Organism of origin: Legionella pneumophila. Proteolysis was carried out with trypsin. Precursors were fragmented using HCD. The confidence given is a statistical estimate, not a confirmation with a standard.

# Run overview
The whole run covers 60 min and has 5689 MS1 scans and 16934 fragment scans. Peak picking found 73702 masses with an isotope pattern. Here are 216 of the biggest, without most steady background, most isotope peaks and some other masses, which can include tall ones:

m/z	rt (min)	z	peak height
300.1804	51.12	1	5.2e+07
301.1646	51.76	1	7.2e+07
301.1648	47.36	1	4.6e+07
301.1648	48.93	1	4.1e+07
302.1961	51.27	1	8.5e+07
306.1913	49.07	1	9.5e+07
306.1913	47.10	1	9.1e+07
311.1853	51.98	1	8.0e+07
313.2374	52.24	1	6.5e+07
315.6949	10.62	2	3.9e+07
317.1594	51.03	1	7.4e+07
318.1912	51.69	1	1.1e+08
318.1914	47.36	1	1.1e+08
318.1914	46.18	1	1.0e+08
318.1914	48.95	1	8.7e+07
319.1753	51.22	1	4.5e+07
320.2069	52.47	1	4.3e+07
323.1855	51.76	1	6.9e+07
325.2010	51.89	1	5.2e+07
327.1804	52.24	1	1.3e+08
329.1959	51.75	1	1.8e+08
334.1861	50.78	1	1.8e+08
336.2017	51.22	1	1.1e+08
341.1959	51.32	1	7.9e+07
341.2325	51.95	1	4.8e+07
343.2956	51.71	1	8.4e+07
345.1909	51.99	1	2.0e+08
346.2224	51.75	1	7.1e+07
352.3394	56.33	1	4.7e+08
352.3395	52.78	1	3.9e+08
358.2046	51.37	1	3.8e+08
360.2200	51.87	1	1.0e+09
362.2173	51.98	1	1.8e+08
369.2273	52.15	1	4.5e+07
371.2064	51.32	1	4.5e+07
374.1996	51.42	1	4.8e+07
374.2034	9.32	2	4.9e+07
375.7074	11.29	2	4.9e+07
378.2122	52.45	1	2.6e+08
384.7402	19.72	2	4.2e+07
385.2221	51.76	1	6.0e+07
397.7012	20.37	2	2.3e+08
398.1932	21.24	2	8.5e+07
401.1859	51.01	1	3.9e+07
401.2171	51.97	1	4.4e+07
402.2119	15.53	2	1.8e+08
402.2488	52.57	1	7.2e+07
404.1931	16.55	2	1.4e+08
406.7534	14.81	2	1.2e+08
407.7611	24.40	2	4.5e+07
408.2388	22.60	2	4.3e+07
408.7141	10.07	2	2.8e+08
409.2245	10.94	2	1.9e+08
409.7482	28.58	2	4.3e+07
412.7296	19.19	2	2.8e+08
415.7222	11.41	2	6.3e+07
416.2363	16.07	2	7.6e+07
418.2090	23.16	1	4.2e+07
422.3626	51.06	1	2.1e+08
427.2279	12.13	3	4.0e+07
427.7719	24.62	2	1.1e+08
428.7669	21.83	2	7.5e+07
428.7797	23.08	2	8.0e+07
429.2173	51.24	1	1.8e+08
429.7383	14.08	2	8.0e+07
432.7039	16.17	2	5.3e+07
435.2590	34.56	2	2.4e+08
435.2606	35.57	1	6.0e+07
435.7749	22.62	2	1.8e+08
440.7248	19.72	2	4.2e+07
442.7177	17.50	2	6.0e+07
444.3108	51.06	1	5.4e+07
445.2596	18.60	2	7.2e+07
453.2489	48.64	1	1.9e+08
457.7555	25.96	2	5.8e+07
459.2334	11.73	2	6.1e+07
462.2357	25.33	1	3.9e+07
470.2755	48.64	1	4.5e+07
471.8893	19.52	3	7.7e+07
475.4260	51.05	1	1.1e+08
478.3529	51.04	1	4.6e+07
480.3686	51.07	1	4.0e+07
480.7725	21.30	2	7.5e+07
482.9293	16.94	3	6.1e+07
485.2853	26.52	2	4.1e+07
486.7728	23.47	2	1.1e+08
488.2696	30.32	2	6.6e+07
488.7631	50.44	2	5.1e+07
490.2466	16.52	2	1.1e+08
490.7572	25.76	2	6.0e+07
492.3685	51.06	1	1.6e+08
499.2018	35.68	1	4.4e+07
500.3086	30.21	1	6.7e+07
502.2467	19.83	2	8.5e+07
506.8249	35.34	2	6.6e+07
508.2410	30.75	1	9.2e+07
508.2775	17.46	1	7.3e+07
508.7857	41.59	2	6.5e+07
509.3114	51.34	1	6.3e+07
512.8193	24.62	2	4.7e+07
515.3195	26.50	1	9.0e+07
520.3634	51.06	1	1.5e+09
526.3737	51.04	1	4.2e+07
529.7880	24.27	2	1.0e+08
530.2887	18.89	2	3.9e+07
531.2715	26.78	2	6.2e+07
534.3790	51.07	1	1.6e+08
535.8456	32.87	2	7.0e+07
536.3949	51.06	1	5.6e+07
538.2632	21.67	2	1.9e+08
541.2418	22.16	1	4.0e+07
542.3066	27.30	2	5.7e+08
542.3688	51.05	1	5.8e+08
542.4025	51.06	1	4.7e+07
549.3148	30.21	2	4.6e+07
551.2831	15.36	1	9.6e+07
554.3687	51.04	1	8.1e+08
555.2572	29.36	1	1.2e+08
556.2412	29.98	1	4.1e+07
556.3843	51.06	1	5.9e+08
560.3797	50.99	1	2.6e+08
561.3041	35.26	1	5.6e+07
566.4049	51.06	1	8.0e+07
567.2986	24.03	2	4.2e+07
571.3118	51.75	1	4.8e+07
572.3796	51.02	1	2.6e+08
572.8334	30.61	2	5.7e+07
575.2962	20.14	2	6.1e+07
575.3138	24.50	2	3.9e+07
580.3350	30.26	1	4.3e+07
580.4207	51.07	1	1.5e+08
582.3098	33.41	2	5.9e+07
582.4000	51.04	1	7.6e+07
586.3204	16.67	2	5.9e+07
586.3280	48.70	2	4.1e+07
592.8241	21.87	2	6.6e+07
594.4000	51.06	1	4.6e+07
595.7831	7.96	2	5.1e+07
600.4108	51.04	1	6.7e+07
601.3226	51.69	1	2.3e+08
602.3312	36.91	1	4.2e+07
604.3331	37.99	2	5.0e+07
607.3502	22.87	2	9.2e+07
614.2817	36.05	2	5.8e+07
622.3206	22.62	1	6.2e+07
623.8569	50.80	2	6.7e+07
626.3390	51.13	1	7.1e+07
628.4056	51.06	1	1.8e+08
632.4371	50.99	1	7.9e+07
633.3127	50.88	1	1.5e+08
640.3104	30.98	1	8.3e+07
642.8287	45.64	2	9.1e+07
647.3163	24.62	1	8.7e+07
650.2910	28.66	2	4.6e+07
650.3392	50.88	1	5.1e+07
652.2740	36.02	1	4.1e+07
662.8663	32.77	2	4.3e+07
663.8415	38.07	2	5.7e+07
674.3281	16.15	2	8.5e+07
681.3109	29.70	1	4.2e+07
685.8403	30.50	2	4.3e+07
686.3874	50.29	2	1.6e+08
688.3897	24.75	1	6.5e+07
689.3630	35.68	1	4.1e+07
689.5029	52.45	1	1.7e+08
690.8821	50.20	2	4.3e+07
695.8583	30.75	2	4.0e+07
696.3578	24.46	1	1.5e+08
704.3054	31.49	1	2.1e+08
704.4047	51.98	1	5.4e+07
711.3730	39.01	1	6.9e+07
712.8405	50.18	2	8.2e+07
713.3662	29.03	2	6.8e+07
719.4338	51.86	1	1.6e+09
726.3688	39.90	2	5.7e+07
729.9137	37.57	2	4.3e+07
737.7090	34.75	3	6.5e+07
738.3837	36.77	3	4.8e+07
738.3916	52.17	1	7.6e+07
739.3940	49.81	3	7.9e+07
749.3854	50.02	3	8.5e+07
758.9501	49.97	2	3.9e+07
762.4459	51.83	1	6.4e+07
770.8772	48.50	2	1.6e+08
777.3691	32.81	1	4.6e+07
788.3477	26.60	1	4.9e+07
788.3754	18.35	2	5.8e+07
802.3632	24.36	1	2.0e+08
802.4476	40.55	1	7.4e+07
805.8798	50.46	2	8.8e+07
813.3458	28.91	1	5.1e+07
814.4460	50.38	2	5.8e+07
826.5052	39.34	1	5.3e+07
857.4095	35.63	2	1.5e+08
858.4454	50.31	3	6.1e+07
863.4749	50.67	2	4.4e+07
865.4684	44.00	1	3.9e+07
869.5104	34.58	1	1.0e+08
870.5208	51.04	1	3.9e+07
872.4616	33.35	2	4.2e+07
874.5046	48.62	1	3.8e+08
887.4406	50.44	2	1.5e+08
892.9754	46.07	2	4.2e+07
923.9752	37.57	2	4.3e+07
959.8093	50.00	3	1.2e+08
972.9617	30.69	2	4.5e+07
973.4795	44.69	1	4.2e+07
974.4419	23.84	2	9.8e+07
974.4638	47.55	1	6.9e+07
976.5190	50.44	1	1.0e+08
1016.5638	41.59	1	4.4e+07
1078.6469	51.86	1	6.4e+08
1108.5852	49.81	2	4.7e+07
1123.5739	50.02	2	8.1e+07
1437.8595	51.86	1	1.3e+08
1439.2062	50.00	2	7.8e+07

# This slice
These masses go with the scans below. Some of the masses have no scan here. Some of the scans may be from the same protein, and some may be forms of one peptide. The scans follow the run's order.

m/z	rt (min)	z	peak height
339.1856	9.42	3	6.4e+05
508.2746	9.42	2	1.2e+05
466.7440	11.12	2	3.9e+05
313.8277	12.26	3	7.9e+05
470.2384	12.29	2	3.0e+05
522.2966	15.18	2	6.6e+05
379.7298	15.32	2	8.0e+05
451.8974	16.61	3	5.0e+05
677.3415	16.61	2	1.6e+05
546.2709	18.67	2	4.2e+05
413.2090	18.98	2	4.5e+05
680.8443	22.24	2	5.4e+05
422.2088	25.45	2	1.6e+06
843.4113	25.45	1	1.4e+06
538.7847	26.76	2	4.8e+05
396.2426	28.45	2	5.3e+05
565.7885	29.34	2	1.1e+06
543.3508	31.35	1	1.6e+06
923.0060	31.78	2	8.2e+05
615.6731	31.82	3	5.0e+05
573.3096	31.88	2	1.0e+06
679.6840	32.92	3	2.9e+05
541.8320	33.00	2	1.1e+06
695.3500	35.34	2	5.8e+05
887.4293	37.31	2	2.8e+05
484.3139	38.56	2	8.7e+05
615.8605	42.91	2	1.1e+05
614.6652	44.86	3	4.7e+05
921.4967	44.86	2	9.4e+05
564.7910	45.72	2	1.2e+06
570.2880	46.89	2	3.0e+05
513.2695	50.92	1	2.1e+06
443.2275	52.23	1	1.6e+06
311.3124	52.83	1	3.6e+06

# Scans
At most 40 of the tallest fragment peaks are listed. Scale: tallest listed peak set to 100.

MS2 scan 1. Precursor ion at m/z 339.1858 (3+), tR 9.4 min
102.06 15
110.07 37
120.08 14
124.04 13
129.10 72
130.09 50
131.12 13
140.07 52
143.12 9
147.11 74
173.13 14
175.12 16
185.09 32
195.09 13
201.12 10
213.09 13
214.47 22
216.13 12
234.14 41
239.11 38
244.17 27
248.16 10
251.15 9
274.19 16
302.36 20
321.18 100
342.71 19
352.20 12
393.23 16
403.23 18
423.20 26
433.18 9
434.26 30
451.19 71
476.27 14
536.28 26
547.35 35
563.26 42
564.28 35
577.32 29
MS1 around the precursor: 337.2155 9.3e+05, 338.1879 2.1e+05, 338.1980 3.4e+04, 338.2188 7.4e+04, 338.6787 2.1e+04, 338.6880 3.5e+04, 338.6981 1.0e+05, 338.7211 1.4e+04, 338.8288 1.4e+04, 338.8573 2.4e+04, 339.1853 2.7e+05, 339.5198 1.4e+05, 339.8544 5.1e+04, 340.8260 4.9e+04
Possible identities:
1. ETTHIISSK (99%)
Protein: Monooxygenase (C3928_04825, A0A2S6F1P4)
Peaks accounted for: {"y1": 147.11, "y2": 234.14, "y3": 321.18, "y4": 434.26, "y5": 547.35, "y6++": 342.71, "y7++": 393.23, "y1-H2O": 129.10, "y1-NH3": 130.09, "y2-H2O": 216.13, "b2-H2O": 213.09, "b4-H2O": 451.19, "b5-H2O": 564.28, "a1": 102.06, "int(IS-CO)": 173.13, "int(IS)": 201.12, "int(TH)": 239.11, "int(HI)": 251.15, "int(THI)": 352.20, "immonium H": 110.07}

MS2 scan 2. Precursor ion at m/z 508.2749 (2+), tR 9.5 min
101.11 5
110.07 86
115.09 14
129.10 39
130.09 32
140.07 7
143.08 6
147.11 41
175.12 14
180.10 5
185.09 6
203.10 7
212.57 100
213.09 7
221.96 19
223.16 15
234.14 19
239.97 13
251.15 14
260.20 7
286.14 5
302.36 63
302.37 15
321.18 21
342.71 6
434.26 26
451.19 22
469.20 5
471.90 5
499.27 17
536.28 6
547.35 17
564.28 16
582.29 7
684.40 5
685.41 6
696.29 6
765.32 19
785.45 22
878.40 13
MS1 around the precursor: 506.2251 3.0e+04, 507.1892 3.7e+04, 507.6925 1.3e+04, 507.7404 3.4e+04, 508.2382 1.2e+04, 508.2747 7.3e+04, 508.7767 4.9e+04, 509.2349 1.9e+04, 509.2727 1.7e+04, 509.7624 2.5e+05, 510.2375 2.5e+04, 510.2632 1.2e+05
Same neutral mass as scan 1, at another charge and at about the same time. Recurring here: that scan's y1, y2, y3, y4, y5 and y6++.
Possible identities:
1. ETTHIISSK (99%)
Protein: Monooxygenase (C3928_04825, A0A2S6F1P4)
Peaks accounted for: {"y1": 147.11, "y2": 234.14, "y3": 321.18, "y4": 434.26, "y5": 547.35, "y6": 684.40, "y6++": 342.71, "y7": 785.45, "b4": 469.20, "b5": 582.29, "y1-H2O": 129.10, "y1-NH3": 130.09, "b2-H2O": 213.09, "b4-H2O": 451.19, "b5-H2O": 564.28, "a2": 203.10, "parent-H2O++": 499.27, "int(HI-CO)": 223.16, "int(HI)": 251.15, "immonium K": 101.11, "immonium H": 110.07}

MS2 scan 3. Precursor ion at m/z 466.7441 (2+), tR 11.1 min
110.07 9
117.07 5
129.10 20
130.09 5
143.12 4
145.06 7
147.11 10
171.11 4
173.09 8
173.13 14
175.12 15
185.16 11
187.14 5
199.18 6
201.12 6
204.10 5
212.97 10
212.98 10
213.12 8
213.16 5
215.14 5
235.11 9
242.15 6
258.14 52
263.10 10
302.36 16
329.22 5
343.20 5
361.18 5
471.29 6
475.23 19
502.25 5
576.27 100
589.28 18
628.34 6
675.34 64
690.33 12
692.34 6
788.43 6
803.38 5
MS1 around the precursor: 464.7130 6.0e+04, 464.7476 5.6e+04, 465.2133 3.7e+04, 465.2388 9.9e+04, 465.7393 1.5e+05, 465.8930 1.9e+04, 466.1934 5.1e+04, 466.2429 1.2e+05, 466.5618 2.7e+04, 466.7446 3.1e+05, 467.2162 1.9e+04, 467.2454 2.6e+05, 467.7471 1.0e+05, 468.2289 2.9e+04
Possible identities:
1. SGLVTNGER (99%)
Protein: DNA-directed RNA polymerase subunit beta' (rpoC, Q5ZYP9)
Peaks accounted for: {"y1": 175.12, "y3": 361.18, "y4": 475.23, "y5": 576.27, "y6": 675.34, "y7": 788.43, "b2": 145.06, "b3": 258.14, "a2": 117.07, "int(GL-CO)": 143.12, "int(GL)": 171.11, "int(VT-CO)": 173.13, "int(LV-CO)": 185.16, "int(VT)": 201.12, "int(LV)": 213.16}

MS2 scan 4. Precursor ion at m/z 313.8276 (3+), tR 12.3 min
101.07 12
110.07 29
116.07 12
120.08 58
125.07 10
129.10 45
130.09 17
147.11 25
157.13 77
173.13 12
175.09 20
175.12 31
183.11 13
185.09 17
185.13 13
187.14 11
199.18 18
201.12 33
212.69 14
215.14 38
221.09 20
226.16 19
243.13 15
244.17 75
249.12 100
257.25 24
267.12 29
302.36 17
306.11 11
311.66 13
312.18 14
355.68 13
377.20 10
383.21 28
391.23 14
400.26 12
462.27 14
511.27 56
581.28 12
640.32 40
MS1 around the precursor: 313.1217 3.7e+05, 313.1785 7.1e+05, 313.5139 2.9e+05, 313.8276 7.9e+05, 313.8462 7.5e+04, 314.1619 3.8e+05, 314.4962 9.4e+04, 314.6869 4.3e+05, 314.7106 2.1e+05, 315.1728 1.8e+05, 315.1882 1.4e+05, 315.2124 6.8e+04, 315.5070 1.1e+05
Possible identities:
1. DPQHAFPK (99%)
Protein: Amino acid permease (JBJ86_08930, A0AAN5PHU7)
Peaks accounted for: {"y1": 147.11, "y2": 244.17, "y3": 391.23, "y4": 462.27, "y6+++": 243.13, "y1-H2O": 129.10, "y1-NH3": 130.09, "y2-H2O": 226.16, "y6-NH3++": 355.68, "a2": 185.09, "int(PQHAF)": 581.28, "immonium Q": 101.07, "immonium H": 110.07, "immonium F": 120.08}

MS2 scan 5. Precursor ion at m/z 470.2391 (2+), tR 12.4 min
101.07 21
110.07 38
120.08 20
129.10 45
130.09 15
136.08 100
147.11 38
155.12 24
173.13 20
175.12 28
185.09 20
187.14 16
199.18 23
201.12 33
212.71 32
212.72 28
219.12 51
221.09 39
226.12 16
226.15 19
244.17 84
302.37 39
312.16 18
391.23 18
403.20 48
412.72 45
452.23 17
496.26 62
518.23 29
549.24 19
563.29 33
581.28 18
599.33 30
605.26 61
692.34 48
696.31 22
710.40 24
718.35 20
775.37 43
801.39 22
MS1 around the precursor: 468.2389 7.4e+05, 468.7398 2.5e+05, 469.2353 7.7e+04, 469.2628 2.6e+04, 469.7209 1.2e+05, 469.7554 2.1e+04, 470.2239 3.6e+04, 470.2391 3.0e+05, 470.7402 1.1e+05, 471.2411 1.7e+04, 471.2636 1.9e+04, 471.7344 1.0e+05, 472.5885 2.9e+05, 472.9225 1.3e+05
The same neutral mass as scan 4, in a different charge state and at about the same time. The peaks in common include that scan's y1, y2 and y3.
Possible identities:
1. DPQHAFPK (99%)
Protein: Amino acid permease (JBJ86_08930, A0AAN5PHU7)
Peaks accounted for: {"y1": 147.11, "y2": 244.17, "y3": 391.23, "y5": 599.33, "y7++": 412.72, "b5": 549.24, "b6": 696.31, "y1-H2O": 129.10, "y1-NH3": 130.09, "y2-H2O": 226.15, "a2": 185.09, "int(PQHAF)": 581.28, "immonium Q": 101.07, "immonium H": 110.07, "immonium F": 120.08}

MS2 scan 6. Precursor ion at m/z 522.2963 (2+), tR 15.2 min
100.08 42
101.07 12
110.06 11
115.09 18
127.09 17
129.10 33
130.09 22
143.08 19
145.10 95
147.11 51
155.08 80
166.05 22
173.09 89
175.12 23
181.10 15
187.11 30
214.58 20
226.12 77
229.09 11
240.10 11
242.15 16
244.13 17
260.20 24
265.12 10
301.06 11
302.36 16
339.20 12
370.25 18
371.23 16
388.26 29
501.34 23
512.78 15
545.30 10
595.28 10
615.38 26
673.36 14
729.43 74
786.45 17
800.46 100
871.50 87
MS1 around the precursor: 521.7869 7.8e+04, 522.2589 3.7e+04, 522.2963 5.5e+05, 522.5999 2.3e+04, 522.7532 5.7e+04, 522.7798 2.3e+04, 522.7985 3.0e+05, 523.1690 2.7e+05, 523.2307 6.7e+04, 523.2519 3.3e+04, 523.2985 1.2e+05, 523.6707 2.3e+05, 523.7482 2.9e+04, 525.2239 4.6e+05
Possible identities:
1. ATAANNIQIK (99%)
Protein: DNA-directed RNA polymerase subunit beta' (rpoC, Q5ZYP9)
Peaks accounted for: {"y1": 147.11, "y2": 260.20, "y3": 388.26, "y4": 501.34, "y5": 615.38, "y6": 729.43, "y7": 800.46, "y8": 871.50, "b2": 173.09, "b3": 244.13, "y1-H2O": 129.10, "y1-NH3": 130.09, "y3-H2O": 370.25, "y3-NH3": 371.23, "b2-H2O": 155.08, "b3-H2O": 226.12, "a2": 145.10, "int(AA-CO)": 115.09, "int(AA)": 143.08, "int(NN)": 229.09, "int(IQ)": 242.15, "immonium Q": 101.07}

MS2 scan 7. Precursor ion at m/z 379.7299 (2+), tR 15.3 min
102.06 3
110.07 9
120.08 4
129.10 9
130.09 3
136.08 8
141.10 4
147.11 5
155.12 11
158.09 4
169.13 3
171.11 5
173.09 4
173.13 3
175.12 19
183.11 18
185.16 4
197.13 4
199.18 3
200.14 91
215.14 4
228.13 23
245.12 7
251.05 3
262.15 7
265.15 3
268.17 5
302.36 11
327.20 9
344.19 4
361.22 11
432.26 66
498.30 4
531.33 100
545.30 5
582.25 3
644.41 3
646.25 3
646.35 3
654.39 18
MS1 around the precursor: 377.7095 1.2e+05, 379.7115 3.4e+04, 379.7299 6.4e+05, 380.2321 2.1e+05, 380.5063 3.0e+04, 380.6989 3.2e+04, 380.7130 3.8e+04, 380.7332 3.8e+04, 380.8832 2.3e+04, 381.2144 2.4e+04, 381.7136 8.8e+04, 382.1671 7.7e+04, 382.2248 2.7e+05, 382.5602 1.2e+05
Possible identities:
1. NLVAVSR (99%)
Protein: DNA-directed RNA polymerase subunit beta' (rpoC, Q5ZYP9)
Peaks accounted for: {"y1": 175.12, "y2": 262.15, "y3": 361.22, "y4": 432.26, "y5": 531.33, "y6": 644.41, "b2": 228.13, "b3": 327.20, "y1-NH3": 158.09, "y2-NH3": 245.12, "y3-NH3": 344.19, "a2": 200.14, "int(VA)": 171.11}

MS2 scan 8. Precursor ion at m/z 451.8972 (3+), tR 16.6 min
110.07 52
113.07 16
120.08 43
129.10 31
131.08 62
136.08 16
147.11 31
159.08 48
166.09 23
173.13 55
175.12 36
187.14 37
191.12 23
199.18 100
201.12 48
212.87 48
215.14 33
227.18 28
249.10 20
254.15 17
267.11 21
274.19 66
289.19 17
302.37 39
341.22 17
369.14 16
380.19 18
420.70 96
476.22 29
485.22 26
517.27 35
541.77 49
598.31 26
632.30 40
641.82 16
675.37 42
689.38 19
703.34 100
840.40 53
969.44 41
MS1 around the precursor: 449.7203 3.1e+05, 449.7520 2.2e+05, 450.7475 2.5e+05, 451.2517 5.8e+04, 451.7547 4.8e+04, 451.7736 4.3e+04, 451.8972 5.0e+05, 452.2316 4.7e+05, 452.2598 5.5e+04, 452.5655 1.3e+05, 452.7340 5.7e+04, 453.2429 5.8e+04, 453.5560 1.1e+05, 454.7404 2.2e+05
Possible identities:
1. ASIIEHADNEVR (99%)
Protein: DNA-directed RNA polymerase subunit beta' (rpoC, Q5ZYP9)
Peaks accounted for: {"y1": 175.12, "y2": 274.19, "y4": 517.27, "y5": 632.30, "y6": 703.34, "y7": 840.40, "y7++": 420.70, "y8": 969.44, "y8++": 485.22, "y9++": 541.77, "y10++": 598.31, "y11++": 641.82, "b2": 159.08, "y8-H2O++": 476.22, "b3-H2O": 254.15, "a2": 131.08, "int(SI-CO)": 173.13, "int(II-CO)": 199.18, "int(SI)": 201.12, "int(II)": 227.18, "int(EH-H2O)": 249.10, "int(EH)": 267.11, "int(IEH)": 380.19, "immonium H": 110.07}

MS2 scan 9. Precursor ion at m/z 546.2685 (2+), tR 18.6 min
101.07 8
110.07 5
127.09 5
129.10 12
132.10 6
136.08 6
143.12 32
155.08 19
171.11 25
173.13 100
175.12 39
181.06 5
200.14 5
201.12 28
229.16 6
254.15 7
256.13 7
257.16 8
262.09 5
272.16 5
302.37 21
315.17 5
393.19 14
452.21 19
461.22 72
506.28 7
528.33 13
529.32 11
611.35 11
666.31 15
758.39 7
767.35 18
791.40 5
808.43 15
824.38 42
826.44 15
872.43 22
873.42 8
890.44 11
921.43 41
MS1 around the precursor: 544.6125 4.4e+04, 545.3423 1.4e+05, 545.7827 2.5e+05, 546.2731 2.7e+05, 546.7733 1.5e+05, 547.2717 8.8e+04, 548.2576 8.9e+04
Possible identities:
1. VAPGTC[Carbamidomethyl]ISMR (90%)
Protein: Monooxygenase (C3928_04825, A0A2S6F1P4)
Peaks accounted for: {"y1": 175.12, "y3": 393.19, "y4": 506.28, "y5": 666.31, "y6": 767.35, "y7": 824.38, "y8": 921.43, "y8++": 461.22, "b2": 171.11, "y8-H2O++": 452.21, "a2": 143.12, "int(PG-CO)": 127.09, "int(PG)": 155.08, "int(IS-CO)": 173.13, "int(IS)": 201.12, "int(PGT)": 256.13, "int(TC[Carbamidomethyl])": 262.09}

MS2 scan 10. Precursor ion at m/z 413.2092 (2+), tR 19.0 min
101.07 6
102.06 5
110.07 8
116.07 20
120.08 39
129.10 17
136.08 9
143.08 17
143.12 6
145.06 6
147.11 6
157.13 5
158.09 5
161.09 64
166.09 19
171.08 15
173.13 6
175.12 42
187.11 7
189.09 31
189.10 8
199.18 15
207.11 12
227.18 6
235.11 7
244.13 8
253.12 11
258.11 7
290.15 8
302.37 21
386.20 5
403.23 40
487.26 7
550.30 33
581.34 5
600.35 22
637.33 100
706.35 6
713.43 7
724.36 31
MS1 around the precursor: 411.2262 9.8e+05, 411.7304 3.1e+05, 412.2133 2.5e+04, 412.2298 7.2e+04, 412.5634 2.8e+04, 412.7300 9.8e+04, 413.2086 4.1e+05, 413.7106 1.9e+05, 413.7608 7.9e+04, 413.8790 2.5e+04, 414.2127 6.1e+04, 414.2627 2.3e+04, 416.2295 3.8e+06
Possible identities:
1. TSSFLDR (99%)
Protein: 3-demethoxyubiquinol 3-hydroxylase (coq7, Q5ZZI2)
Peaks accounted for: {"y1": 175.12, "y2": 290.15, "y3": 403.23, "y4": 550.30, "y5": 637.33, "y6": 724.36, "b2": 189.09, "y1-NH3": 158.09, "y3-NH3": 386.20, "y6-H2O": 706.35, "b2-H2O": 171.08, "b3-H2O": 258.11, "a2": 161.09, "int(SF-CO)": 207.11, "int(SF)": 235.11, "immonium F": 120.08}

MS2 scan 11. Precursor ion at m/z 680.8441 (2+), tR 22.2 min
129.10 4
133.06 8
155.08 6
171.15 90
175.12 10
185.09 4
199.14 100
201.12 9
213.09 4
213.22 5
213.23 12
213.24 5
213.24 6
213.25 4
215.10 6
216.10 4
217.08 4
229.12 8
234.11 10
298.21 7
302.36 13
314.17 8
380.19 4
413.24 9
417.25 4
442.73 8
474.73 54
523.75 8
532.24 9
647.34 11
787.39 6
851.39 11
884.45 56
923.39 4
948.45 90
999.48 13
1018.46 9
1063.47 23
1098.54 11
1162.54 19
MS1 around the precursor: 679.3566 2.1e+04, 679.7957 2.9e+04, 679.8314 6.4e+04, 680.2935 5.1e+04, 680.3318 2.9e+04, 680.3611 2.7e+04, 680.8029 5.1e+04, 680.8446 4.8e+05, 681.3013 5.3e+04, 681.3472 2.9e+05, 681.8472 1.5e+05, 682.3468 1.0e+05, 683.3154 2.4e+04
Possible identities:
1. VVVDPGM[Oxidation]TELER (99%)
Protein: DNA-directed RNA polymerase subunit beta' (rpoC, Q5ZYP9)
Peaks accounted for: {"y1": 175.12, "y3": 417.25, "y5": 647.34, "y7": 851.39, "y8": 948.45, "y8++": 474.73, "y9": 1063.47, "y9++": 532.24, "y10": 1162.54, "b2": 199.14, "b3": 298.21, "b4": 413.24, "y7-CH4SO": 787.39, "y8-CH4SO": 884.45, "y8-CH4SO++": 442.73, "y9-CH4SO": 999.48, "y10-CH4SO": 1098.54, "a2": 171.15, "int(PG)": 155.08, "int(DP-CO)": 185.09, "int(DP)": 213.09, "int(VD)": 215.10, "int(VVD)": 314.17}

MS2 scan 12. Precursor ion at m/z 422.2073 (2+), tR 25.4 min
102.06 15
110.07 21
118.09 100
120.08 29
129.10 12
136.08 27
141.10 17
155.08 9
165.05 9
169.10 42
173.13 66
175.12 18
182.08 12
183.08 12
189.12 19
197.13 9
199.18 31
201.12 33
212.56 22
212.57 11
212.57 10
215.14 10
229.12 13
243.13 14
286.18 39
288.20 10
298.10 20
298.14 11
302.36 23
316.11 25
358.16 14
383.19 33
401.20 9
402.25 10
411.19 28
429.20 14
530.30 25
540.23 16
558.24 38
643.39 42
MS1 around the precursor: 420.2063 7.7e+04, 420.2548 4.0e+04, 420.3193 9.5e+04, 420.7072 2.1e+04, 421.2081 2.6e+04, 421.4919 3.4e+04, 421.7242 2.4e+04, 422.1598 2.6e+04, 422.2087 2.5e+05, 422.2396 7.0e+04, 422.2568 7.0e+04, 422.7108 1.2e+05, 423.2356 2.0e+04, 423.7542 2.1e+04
Possible identities:
1. EADLEPAV (99%)
Protein: Amino acid permease (JBJ86_08930, A0AAN5PHU7)
Peaks accounted for: {"y1": 118.09, "y2": 189.12, "y3": 286.18, "b3": 316.11, "b4": 429.20, "b5": 558.24, "b2-H2O": 183.08, "b3-H2O": 298.10, "b4-H2O": 411.19, "b5-H2O": 540.23, "a1": 102.06, "a4": 401.20, "int(EPA)": 298.14, "int(DLE)": 358.16}

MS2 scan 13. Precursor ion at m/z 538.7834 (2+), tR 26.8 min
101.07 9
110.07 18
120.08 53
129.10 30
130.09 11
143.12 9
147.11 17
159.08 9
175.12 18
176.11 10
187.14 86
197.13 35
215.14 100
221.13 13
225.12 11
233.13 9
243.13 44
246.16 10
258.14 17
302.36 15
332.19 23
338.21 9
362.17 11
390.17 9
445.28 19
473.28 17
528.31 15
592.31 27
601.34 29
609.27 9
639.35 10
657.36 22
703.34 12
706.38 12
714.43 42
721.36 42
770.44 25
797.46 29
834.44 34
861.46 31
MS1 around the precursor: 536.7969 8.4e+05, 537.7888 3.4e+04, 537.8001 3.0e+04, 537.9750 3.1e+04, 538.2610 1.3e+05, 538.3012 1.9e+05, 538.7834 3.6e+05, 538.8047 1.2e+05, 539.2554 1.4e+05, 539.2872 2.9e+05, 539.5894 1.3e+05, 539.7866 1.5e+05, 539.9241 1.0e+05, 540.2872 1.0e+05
Possible identities:
1. ELLEM[Oxidation]LGQK (90%)
Protein: Monooxygenase (C3928_04825, A0A2S6F1P4)
Peaks accounted for: {"y1": 147.11, "y3": 332.19, "y4": 445.28, "y5": 592.31, "y6": 721.36, "y7": 834.44, "b2": 243.13, "y1-H2O": 129.10, "y1-NH3": 130.09, "y2-NH3": 258.14, "y5-CH4SO": 528.31, "y6-CH4SO": 657.36, "y6-H2O": 703.34, "y7-CH4SO": 770.44, "b2-H2O": 225.12, "b3-H2O": 338.21, "a2": 215.14, "int(LEM[Oxidation])": 390.17, "immonium Q": 101.07}

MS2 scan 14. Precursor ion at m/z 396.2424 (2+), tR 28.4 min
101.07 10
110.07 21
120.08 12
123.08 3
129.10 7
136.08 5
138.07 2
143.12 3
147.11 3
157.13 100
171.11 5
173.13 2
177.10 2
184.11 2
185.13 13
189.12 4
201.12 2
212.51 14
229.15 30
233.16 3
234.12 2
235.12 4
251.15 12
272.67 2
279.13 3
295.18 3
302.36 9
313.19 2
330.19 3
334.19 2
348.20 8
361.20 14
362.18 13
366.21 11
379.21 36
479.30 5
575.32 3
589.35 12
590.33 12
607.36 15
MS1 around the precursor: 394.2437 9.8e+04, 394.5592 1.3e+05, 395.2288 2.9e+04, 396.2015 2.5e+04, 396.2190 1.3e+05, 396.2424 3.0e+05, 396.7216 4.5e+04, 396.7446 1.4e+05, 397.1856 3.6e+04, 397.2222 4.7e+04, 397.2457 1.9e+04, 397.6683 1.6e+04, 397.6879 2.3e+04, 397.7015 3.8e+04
Possible identities:
1. AIQLHPL (95%)
Protein: DNA-directed RNA polymerase subunit beta' (rpoC, Q5ZYP9)
Peaks accounted for: {"y2": 229.15, "y3": 366.21, "y4": 479.30, "y5": 607.36, "b2": 185.13, "b3": 313.19, "y3-H2O": 348.20, "y5-NH3": 590.33, "b3-H2O": 295.18, "a2": 157.13, "int(HP)": 235.12, "int(LH)": 251.15, "int(QLH)": 379.21, "immonium Q": 101.07, "immonium H": 110.07}

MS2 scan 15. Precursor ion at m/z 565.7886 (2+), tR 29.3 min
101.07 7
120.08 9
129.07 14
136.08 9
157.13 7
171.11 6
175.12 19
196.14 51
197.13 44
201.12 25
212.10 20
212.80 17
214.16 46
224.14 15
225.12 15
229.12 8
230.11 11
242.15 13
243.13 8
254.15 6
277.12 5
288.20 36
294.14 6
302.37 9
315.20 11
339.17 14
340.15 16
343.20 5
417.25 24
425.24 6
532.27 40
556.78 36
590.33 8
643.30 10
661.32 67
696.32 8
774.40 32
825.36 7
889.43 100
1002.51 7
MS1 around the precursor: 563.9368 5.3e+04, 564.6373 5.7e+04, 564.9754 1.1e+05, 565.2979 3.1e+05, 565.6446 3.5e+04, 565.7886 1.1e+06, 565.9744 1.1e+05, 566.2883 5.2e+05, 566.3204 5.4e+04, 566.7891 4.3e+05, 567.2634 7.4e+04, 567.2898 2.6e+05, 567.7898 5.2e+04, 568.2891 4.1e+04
Possible identities:
1. QIDLEDEIR (99%)
Protein: DNA-directed RNA polymerase subunit beta' (rpoC, Q5ZYP9)
Peaks accounted for: {"y1": 175.12, "y2": 288.20, "y3": 417.25, "y4": 532.27, "y5": 661.32, "y6": 774.40, "y7": 889.43, "y8": 1002.51, "b2": 242.15, "y5-H2O": 643.30, "b2-H2O": 224.14, "b2-NH3": 225.12, "b3-H2O": 339.17, "b3-NH3": 340.15, "b6-H2O": 696.32, "b7-H2O": 825.36, "a1": 101.07, "a2": 214.16, "parent-H2O++": 556.78, "int(ID-CO)": 201.12, "int(ID)": 229.12, "int(LE)": 243.13}

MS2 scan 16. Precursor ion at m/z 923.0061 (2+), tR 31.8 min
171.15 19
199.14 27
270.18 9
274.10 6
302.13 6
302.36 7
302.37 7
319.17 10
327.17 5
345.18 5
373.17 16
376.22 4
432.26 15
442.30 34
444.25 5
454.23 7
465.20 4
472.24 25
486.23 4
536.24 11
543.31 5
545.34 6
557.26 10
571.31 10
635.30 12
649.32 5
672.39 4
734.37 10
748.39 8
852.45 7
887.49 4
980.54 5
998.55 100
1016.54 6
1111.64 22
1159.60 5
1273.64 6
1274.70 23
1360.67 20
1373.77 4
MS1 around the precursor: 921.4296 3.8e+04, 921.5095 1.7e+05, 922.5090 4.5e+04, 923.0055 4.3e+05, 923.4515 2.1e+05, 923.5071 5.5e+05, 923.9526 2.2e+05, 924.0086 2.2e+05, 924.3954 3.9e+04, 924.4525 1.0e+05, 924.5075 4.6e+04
Possible identities:
1. VVASDVYIPTQTEPVVK (99%)
Protein: DNA-directed RNA polymerase subunit beta' (rpoC, Q5ZYP9)
Peaks accounted for: {"y4": 442.30, "y6": 672.39, "y9": 998.55, "y10": 1111.64, "y11": 1274.70, "y12": 1373.77, "b2": 199.14, "b3": 270.18, "b5": 472.24, "b6": 571.31, "b7": 734.37, "y9-H2O": 980.54, "b5-H2O": 454.23, "a2": 171.15, "a5": 444.25, "a6": 543.31, "int(ASD)": 274.10, "int(SDV)": 302.13, "int(PTQ)": 327.17, "int(VASD)": 373.17, "int(VYI)": 376.22, "int(SDVY)": 465.20, "int(PTQTE)": 557.26}

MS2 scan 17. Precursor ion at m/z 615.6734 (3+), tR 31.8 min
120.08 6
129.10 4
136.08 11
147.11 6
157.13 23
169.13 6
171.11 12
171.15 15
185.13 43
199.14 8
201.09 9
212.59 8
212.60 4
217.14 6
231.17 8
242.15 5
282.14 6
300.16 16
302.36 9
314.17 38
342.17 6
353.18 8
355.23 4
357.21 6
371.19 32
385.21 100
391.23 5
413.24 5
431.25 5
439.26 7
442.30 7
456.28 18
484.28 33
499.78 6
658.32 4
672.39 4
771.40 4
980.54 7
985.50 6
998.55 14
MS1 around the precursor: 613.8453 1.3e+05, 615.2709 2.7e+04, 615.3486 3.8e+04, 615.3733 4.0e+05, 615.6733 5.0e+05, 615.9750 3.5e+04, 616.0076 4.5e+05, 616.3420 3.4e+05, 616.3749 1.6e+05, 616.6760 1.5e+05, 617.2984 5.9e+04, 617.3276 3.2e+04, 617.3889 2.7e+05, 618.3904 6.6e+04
The same neutral mass as scan 16, in a different charge state and at about the same time. Shared peaks include scan 16's b2, y4, y6 and y9.
Possible identities:
1. VVASDVYIPTQTEPVVK (90%)
Protein: DNA-directed RNA polymerase subunit beta' (rpoC, Q5ZYP9)
Peaks accounted for: {"y1": 147.11, "y4": 442.30, "y6": 672.39, "y9": 998.55, "y9++": 499.78, "b2": 199.14, "b4": 357.21, "y1-H2O": 129.10, "y9-H2O": 980.54, "a2": 171.15, "immonium Y": 136.08}

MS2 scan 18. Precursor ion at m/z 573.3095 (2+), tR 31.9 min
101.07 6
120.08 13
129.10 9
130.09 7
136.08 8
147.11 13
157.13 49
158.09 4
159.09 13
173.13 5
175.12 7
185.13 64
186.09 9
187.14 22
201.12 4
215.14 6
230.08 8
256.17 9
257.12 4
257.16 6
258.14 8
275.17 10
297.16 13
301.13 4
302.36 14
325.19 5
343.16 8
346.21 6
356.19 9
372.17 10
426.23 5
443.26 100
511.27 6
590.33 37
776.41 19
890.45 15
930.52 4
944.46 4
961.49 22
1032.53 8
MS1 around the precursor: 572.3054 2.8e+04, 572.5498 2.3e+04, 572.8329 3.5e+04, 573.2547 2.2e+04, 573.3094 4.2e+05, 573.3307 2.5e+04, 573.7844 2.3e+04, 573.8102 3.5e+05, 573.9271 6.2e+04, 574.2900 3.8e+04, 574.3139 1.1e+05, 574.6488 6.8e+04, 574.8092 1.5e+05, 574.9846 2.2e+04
Possible identities:
1. LAANWFPAQK (99%)
Protein: Lysosomal dipeptide transporter MFSD1 (JBJ86_01990, A0AAN5SZP9)
Peaks accounted for: {"y1": 147.11, "y2": 275.17, "y3": 346.21, "y4": 443.26, "y5": 590.33, "y6": 776.41, "y7": 890.45, "y8": 961.49, "y9": 1032.53, "b2": 185.13, "b3": 256.17, "y1-H2O": 129.10, "y1-NH3": 130.09, "y2-H2O": 257.16, "y2-NH3": 258.14, "y4-NH3": 426.23, "y8-NH3": 944.46, "a2": 157.13, "int(AN-CO)": 158.09, "int(AN)": 186.09, "int(AAN)": 257.12, "int(PAQ)": 297.16, "int(NW)": 301.13, "int(ANW)": 372.17, "immonium Q": 101.07, "immonium F": 120.08, "immonium W": 159.09}

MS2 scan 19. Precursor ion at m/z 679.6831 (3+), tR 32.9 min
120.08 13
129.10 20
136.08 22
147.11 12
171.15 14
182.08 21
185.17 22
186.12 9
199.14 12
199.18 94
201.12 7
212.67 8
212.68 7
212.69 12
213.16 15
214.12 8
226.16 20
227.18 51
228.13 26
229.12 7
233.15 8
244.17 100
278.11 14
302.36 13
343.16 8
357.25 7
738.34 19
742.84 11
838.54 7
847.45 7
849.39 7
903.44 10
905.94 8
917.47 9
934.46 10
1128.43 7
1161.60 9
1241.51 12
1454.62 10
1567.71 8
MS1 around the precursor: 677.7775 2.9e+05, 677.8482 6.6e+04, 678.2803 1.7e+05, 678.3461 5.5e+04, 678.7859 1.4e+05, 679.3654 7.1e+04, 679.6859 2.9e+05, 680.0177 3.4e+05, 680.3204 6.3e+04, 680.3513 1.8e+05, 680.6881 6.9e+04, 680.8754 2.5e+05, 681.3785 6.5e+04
Possible identities:
1. LIINVSEDQC[Carbamidomethyl]HEELIPK (90%)
Protein: DNA-directed RNA polymerase subunit beta' (rpoC, Q5ZYP9)
Peaks accounted for: {"y1": 147.11, "y2": 244.17, "y3": 357.25, "y12++": 742.84, "y14++": 849.39, "y15++": 905.94, "b2": 227.18, "b13": 1567.71, "y1-H2O": 129.10, "y2-H2O": 226.16, "a2": 199.18, "int(NV-CO)": 186.12, "int(NV)": 214.12, "int(IN)": 228.13}

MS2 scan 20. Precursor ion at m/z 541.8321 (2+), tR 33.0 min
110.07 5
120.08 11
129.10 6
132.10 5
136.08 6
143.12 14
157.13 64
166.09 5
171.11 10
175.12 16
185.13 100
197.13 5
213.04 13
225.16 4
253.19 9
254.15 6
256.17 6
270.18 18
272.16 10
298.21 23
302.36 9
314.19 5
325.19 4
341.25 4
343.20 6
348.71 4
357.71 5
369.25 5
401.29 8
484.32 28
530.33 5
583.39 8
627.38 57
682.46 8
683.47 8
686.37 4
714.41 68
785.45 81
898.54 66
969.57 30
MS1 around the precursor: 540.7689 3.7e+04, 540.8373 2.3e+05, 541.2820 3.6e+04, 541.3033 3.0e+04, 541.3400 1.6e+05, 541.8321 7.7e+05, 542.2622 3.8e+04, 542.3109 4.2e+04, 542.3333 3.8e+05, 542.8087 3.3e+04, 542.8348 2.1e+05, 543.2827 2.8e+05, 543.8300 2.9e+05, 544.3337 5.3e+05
Possible identities:
1. IALASPELIR (99%)
Protein: DNA-directed RNA polymerase subunit beta' (rpoC, Q5ZYP9)
Peaks accounted for: {"y1": 175.12, "y3": 401.29, "y4": 530.33, "y5": 627.38, "y5++": 314.19, "y6": 714.41, "y6++": 357.71, "y7": 785.45, "y8": 898.54, "y9": 969.57, "b2": 185.13, "b3": 298.21, "b4": 369.25, "y6-H2O++": 348.71, "a2": 157.13, "a4": 341.25, "int(LAS-H2O)": 254.15, "int(ALA)": 256.17, "int(LAS)": 272.16, "int(ALAS)": 343.20}

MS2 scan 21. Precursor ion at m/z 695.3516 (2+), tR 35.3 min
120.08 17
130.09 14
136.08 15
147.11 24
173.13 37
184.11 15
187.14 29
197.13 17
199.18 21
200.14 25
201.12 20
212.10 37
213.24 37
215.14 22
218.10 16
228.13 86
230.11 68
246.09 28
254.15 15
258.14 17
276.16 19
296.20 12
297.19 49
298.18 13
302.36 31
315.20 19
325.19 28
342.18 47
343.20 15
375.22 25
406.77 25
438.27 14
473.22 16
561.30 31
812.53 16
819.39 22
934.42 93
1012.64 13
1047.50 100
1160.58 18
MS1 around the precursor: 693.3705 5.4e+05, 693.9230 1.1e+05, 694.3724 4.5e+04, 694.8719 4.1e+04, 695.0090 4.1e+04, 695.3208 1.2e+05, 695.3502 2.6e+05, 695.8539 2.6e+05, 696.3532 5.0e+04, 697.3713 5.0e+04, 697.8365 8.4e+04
Possible identities:
1. AGTLLDEEWVEK (99%)
Protein: DNA-directed RNA polymerase subunit beta' (rpoC, Q5ZYP9)
Peaks accounted for: {"y1": 147.11, "y2": 276.16, "y3": 375.22, "y4": 561.30, "y6": 819.39, "y7": 934.42, "y8": 1047.50, "y9": 1160.58, "b3": 230.11, "b4": 343.20, "y1-NH3": 130.09, "y2-H2O": 258.14, "b3-H2O": 212.10, "b4-H2O": 325.19, "b5-H2O": 438.27, "a4": 315.20, "int(TL-CO)": 187.14, "int(TL-H2O)": 197.13, "int(TL)": 215.14}

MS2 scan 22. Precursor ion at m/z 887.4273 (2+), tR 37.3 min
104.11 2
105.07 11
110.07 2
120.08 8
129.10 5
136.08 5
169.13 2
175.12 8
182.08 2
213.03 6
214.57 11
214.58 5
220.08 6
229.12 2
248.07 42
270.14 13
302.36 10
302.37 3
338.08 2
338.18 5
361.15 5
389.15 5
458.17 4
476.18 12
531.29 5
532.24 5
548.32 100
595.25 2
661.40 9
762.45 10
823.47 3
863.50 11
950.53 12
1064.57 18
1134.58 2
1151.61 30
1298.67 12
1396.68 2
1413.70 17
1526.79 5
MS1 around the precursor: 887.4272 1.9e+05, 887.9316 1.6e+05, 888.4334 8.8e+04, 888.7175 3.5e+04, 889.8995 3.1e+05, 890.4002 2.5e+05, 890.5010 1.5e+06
Possible identities:
1. SC[Carbamidomethyl]IDFSNSTTIPLYR (99%)
Protein: Monooxygenase (C3928_04825, A0A2S6F1P4)
Peaks accounted for: {"y1": 175.12, "y2": 338.18, "y4": 548.32, "y5": 661.40, "y6": 762.45, "y7": 863.50, "y8": 950.53, "y9": 1064.57, "y10": 1151.61, "y11": 1298.67, "y12": 1413.70, "y13": 1526.79, "b2": 248.07, "b3": 361.15, "b4": 476.18, "y4-NH3": 531.29, "y10-NH3": 1134.58, "y12-NH3": 1396.68, "b4-H2O": 458.17, "a2": 220.08, "int(ID)": 229.12, "int(C[Carbamidomethyl]ID)": 389.15, "immonium F": 120.08, "immonium Y": 136.08}

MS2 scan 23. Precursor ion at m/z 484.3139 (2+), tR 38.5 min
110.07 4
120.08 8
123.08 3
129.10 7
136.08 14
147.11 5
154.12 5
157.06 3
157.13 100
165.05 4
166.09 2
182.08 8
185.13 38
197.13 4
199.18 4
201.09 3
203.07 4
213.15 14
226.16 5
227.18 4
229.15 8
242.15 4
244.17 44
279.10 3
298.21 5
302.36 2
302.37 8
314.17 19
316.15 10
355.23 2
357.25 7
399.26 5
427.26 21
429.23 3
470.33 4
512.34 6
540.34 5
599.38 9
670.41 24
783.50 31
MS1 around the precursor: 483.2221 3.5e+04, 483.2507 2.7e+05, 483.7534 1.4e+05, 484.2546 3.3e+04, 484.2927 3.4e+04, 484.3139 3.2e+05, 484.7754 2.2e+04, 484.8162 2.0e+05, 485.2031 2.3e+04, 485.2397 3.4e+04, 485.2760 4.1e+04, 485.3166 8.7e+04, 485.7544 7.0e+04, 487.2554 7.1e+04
Possible identities:
1. AILAEILPK (99%)
Protein: DNA-directed RNA polymerase subunit beta' (rpoC, Q5ZYP9)
Peaks accounted for: {"y1": 147.11, "y2": 244.17, "y3": 357.25, "y4": 470.33, "y5": 599.38, "y6": 670.41, "y7": 783.50, "b2": 185.13, "b3": 298.21, "y1-H2O": 129.10, "y2-H2O": 226.16, "a2": 157.13, "int(IL-CO)": 199.18, "int(AE)": 201.09, "int(IL)": 227.18, "int(LAE)": 314.17, "int(ILAE)": 427.26}

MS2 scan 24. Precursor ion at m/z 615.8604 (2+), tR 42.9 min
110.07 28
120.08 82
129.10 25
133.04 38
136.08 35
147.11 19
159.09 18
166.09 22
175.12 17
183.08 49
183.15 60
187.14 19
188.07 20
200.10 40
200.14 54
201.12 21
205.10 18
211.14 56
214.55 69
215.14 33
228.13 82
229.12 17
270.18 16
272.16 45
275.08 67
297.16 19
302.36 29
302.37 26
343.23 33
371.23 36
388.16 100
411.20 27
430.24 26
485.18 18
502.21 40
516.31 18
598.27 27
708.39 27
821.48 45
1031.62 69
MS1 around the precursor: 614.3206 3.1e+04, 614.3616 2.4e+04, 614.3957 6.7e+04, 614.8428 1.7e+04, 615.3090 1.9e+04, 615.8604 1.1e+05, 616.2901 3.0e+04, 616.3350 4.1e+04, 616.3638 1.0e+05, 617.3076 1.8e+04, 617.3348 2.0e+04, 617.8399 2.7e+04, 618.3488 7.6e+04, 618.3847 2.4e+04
Possible identities:
1. AQPLIGYILDK (99%)
Protein: Lysosomal dipeptide transporter MFSD1 (JBJ86_01990, A0AAN5SZP9)
Peaks accounted for: {"y1": 147.11, "y6": 708.39, "y7": 821.48, "y9": 1031.62, "y9++": 516.31, "b2": 200.10, "b3": 297.16, "y1-H2O": 129.10, "b2-NH3": 183.08, "immonium Y": 136.08}

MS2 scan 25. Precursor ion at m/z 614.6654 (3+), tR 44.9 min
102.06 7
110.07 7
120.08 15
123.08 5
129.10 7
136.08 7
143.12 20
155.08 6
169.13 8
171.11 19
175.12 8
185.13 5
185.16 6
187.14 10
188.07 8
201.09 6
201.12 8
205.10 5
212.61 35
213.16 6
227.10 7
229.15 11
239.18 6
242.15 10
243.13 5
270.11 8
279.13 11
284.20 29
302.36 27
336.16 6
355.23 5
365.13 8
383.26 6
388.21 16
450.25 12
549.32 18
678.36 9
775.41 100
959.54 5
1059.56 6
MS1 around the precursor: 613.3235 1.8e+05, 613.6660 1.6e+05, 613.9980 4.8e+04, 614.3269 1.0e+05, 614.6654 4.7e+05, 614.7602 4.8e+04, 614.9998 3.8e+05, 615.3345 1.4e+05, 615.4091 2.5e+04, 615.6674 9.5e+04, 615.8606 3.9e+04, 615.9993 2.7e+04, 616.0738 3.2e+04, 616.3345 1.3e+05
Possible identities:
1. GLLVAAEEGNLPEVFQR (99%)
Protein: Amino acid permease (JBJ86_08930, A0AAN5PHU7)
Peaks accounted for: {"y1": 175.12, "y3": 450.25, "y4": 549.32, "y5": 678.36, "y6": 775.41, "y6++": 388.21, "y9": 1059.56, "b2": 171.11, "b3": 284.20, "b4": 383.26, "a2": 143.12, "int(LV-CO)": 185.16, "int(AE)": 201.09, "int(LV)": 213.16, "int(PE)": 227.10, "int(VAA)": 242.15, "int(LVAA)": 355.23, "immonium E": 102.06, "immonium F": 120.08}

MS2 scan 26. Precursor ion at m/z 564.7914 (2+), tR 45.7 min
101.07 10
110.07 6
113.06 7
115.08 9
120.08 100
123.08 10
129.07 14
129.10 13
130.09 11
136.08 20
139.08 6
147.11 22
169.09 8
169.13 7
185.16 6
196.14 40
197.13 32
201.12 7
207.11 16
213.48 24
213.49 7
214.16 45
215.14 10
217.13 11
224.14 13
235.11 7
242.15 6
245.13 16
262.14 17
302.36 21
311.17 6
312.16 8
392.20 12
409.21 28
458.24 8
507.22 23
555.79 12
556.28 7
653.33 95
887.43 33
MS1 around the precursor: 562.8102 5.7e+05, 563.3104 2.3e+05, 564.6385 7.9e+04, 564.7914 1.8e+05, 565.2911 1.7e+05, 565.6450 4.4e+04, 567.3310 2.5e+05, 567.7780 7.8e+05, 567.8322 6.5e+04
Possible identities:
1. QISFPFFDK (99%)
Protein: Monooxygenase (C3928_04825, A0A2S6F1P4)
Peaks accounted for: {"y1": 147.11, "y2": 262.14, "y3": 409.21, "y4": 556.28, "y5": 653.33, "y7": 887.43, "b2": 242.15, "y1-H2O": 129.10, "y1-NH3": 130.09, "b2-H2O": 224.14, "b3-H2O": 311.17, "b3-NH3": 312.16, "b4-H2O": 458.24, "a1": 101.07, "a2": 214.16, "parent-H2O++": 555.79, "int(IS)": 201.12, "int(SF-CO)": 207.11, "int(FP-CO)": 217.13, "int(SF)": 235.11, "int(FP)": 245.13, "int(FPF)": 392.20, "int(PFFD)": 507.22, "immonium F": 120.08}

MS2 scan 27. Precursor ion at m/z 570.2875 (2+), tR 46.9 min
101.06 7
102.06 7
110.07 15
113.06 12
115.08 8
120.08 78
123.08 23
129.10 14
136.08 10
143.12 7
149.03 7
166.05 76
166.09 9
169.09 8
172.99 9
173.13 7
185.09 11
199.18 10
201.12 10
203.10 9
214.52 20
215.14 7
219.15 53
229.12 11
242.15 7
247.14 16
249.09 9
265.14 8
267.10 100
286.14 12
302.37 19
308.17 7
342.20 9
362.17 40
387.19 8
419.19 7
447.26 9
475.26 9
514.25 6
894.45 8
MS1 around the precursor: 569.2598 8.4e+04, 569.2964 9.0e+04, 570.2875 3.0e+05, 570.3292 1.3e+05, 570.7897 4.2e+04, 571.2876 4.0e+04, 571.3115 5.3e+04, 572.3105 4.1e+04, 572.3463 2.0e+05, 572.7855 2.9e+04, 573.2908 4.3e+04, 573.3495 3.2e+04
Possible identities:
1. FVDLIDGITM[Oxidation] (99%)
Protein: DNA-directed RNA polymerase subunit beta' (rpoC, Q5ZYP9)
Peaks accounted for: {"y1": 166.05, "y2": 267.10, "b2": 247.14, "b3": 362.17, "b4": 475.26, "y1-CH4SO": 102.06, "y2-CH4SO": 203.10, "y2-H2O": 249.09, "y4-H2O": 419.19, "a2": 219.15, "a4": 447.26, "int(DL-CO)": 201.12, "int(IT)": 215.14, "int(DL)": 229.12, "int(IDG)": 286.14, "int(DLI)": 342.20, "int(DGIT)": 387.19, "immonium F": 120.08}

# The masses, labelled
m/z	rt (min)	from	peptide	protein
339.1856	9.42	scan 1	ETTHIISSK	Monooxygenase (A0A2S6F1P4)
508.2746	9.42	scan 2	ETTHIISSK	Monooxygenase (A0A2S6F1P4)
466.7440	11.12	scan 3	SGLVTNGER	rpoC
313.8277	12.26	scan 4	DPQHAFPK	Amino acid permease (A0AAN5PHU7)
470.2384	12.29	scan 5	DPQHAFPK	Amino acid permease (A0AAN5PHU7)
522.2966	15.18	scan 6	ATAANNIQIK	rpoC
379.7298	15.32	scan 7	NLVAVSR	rpoC
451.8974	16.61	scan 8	ASIIEHADNEVR	rpoC
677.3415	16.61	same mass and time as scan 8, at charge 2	ASIIEHADNEVR	rpoC
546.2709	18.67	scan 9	VAPGTC[Carbamidomethyl]ISMR	Monooxygenase (A0A2S6F1P4)
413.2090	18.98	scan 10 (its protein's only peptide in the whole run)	TSSFLDR	coq7 (rests on one peptide)
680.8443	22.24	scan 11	VVVDPGM[Oxidation]TELER	rpoC
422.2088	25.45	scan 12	EADLEPAV	Amino acid permease (A0AAN5PHU7)
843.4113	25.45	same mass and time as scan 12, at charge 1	EADLEPAV	Amino acid permease (A0AAN5PHU7)
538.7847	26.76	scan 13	ELLEM[Oxidation]LGQK	Monooxygenase (A0A2S6F1P4)
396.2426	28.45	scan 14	AIQLHPL	rpoC
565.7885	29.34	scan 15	QIDLEDEIR	rpoC
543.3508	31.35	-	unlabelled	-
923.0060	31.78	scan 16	VVASDVYIPTQTEPVVK	rpoC
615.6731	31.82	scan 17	VVASDVYIPTQTEPVVK	rpoC
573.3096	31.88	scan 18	LAANWFPAQK	Lysosomal dipeptide transporter MFSD1 (A0AAN5SZP9)
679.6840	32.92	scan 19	LIINVSEDQC[Carbamidomethyl]HEELIPK	rpoC
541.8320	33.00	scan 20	IALASPELIR	rpoC
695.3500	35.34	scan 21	AGTLLDEEWVEK	rpoC
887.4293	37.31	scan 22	SC[Carbamidomethyl]IDFSNSTTIPLYR	Monooxygenase (A0A2S6F1P4)
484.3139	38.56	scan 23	AILAEILPK	rpoC
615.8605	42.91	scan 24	AQPLIGYILDK	Lysosomal dipeptide transporter MFSD1 (A0AAN5SZP9)
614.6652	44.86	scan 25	GLLVAAEEGNLPEVFQR	Amino acid permease (A0AAN5PHU7)
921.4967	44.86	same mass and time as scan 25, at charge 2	GLLVAAEEGNLPEVFQR	Amino acid permease (A0AAN5PHU7)
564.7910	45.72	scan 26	QISFPFFDK	Monooxygenase (A0A2S6F1P4)
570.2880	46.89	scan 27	FVDLIDGITM[Oxidation]	rpoC
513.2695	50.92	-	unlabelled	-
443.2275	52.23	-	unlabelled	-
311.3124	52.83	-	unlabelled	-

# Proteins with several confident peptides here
- Scans 1, 2, 9, 13, 22 and 26: 5 peptides of Monooxygenase (C3928_04825, A0A2S6F1P4). These scans cover residues 66-74, 208-217, 328-351 and 431-439 of its 447 residues.
- Scans 3, 6, 7, 8, 11, 14, 15, 16, 17, 19, 20, 21, 23 and 27: 13 peptides of DNA-directed RNA polymerase subunit beta' (rpoC, Q5ZYP9). These scans cover residues 22-31, 145-156, 191-199, 446-452, 571-579, 645-656, 664-672, 837-865, 938-947, 966-972, 1031-1040 and 1169-1185 of its 1401 residues.
- Scans 4, 5, 12 and 25: 3 peptides of Amino acid permease (JBJ86_08930, A0AAN5PHU7). These scans cover residues 222-229, 306-322 and 460-467 of its 467 residues.
- Scans 18 and 24: 2 peptides of Lysosomal dipeptide transporter MFSD1 (JBJ86_01990, A0AAN5SZP9). These scans cover residues 135-144 and 374-384 of its 432 residues.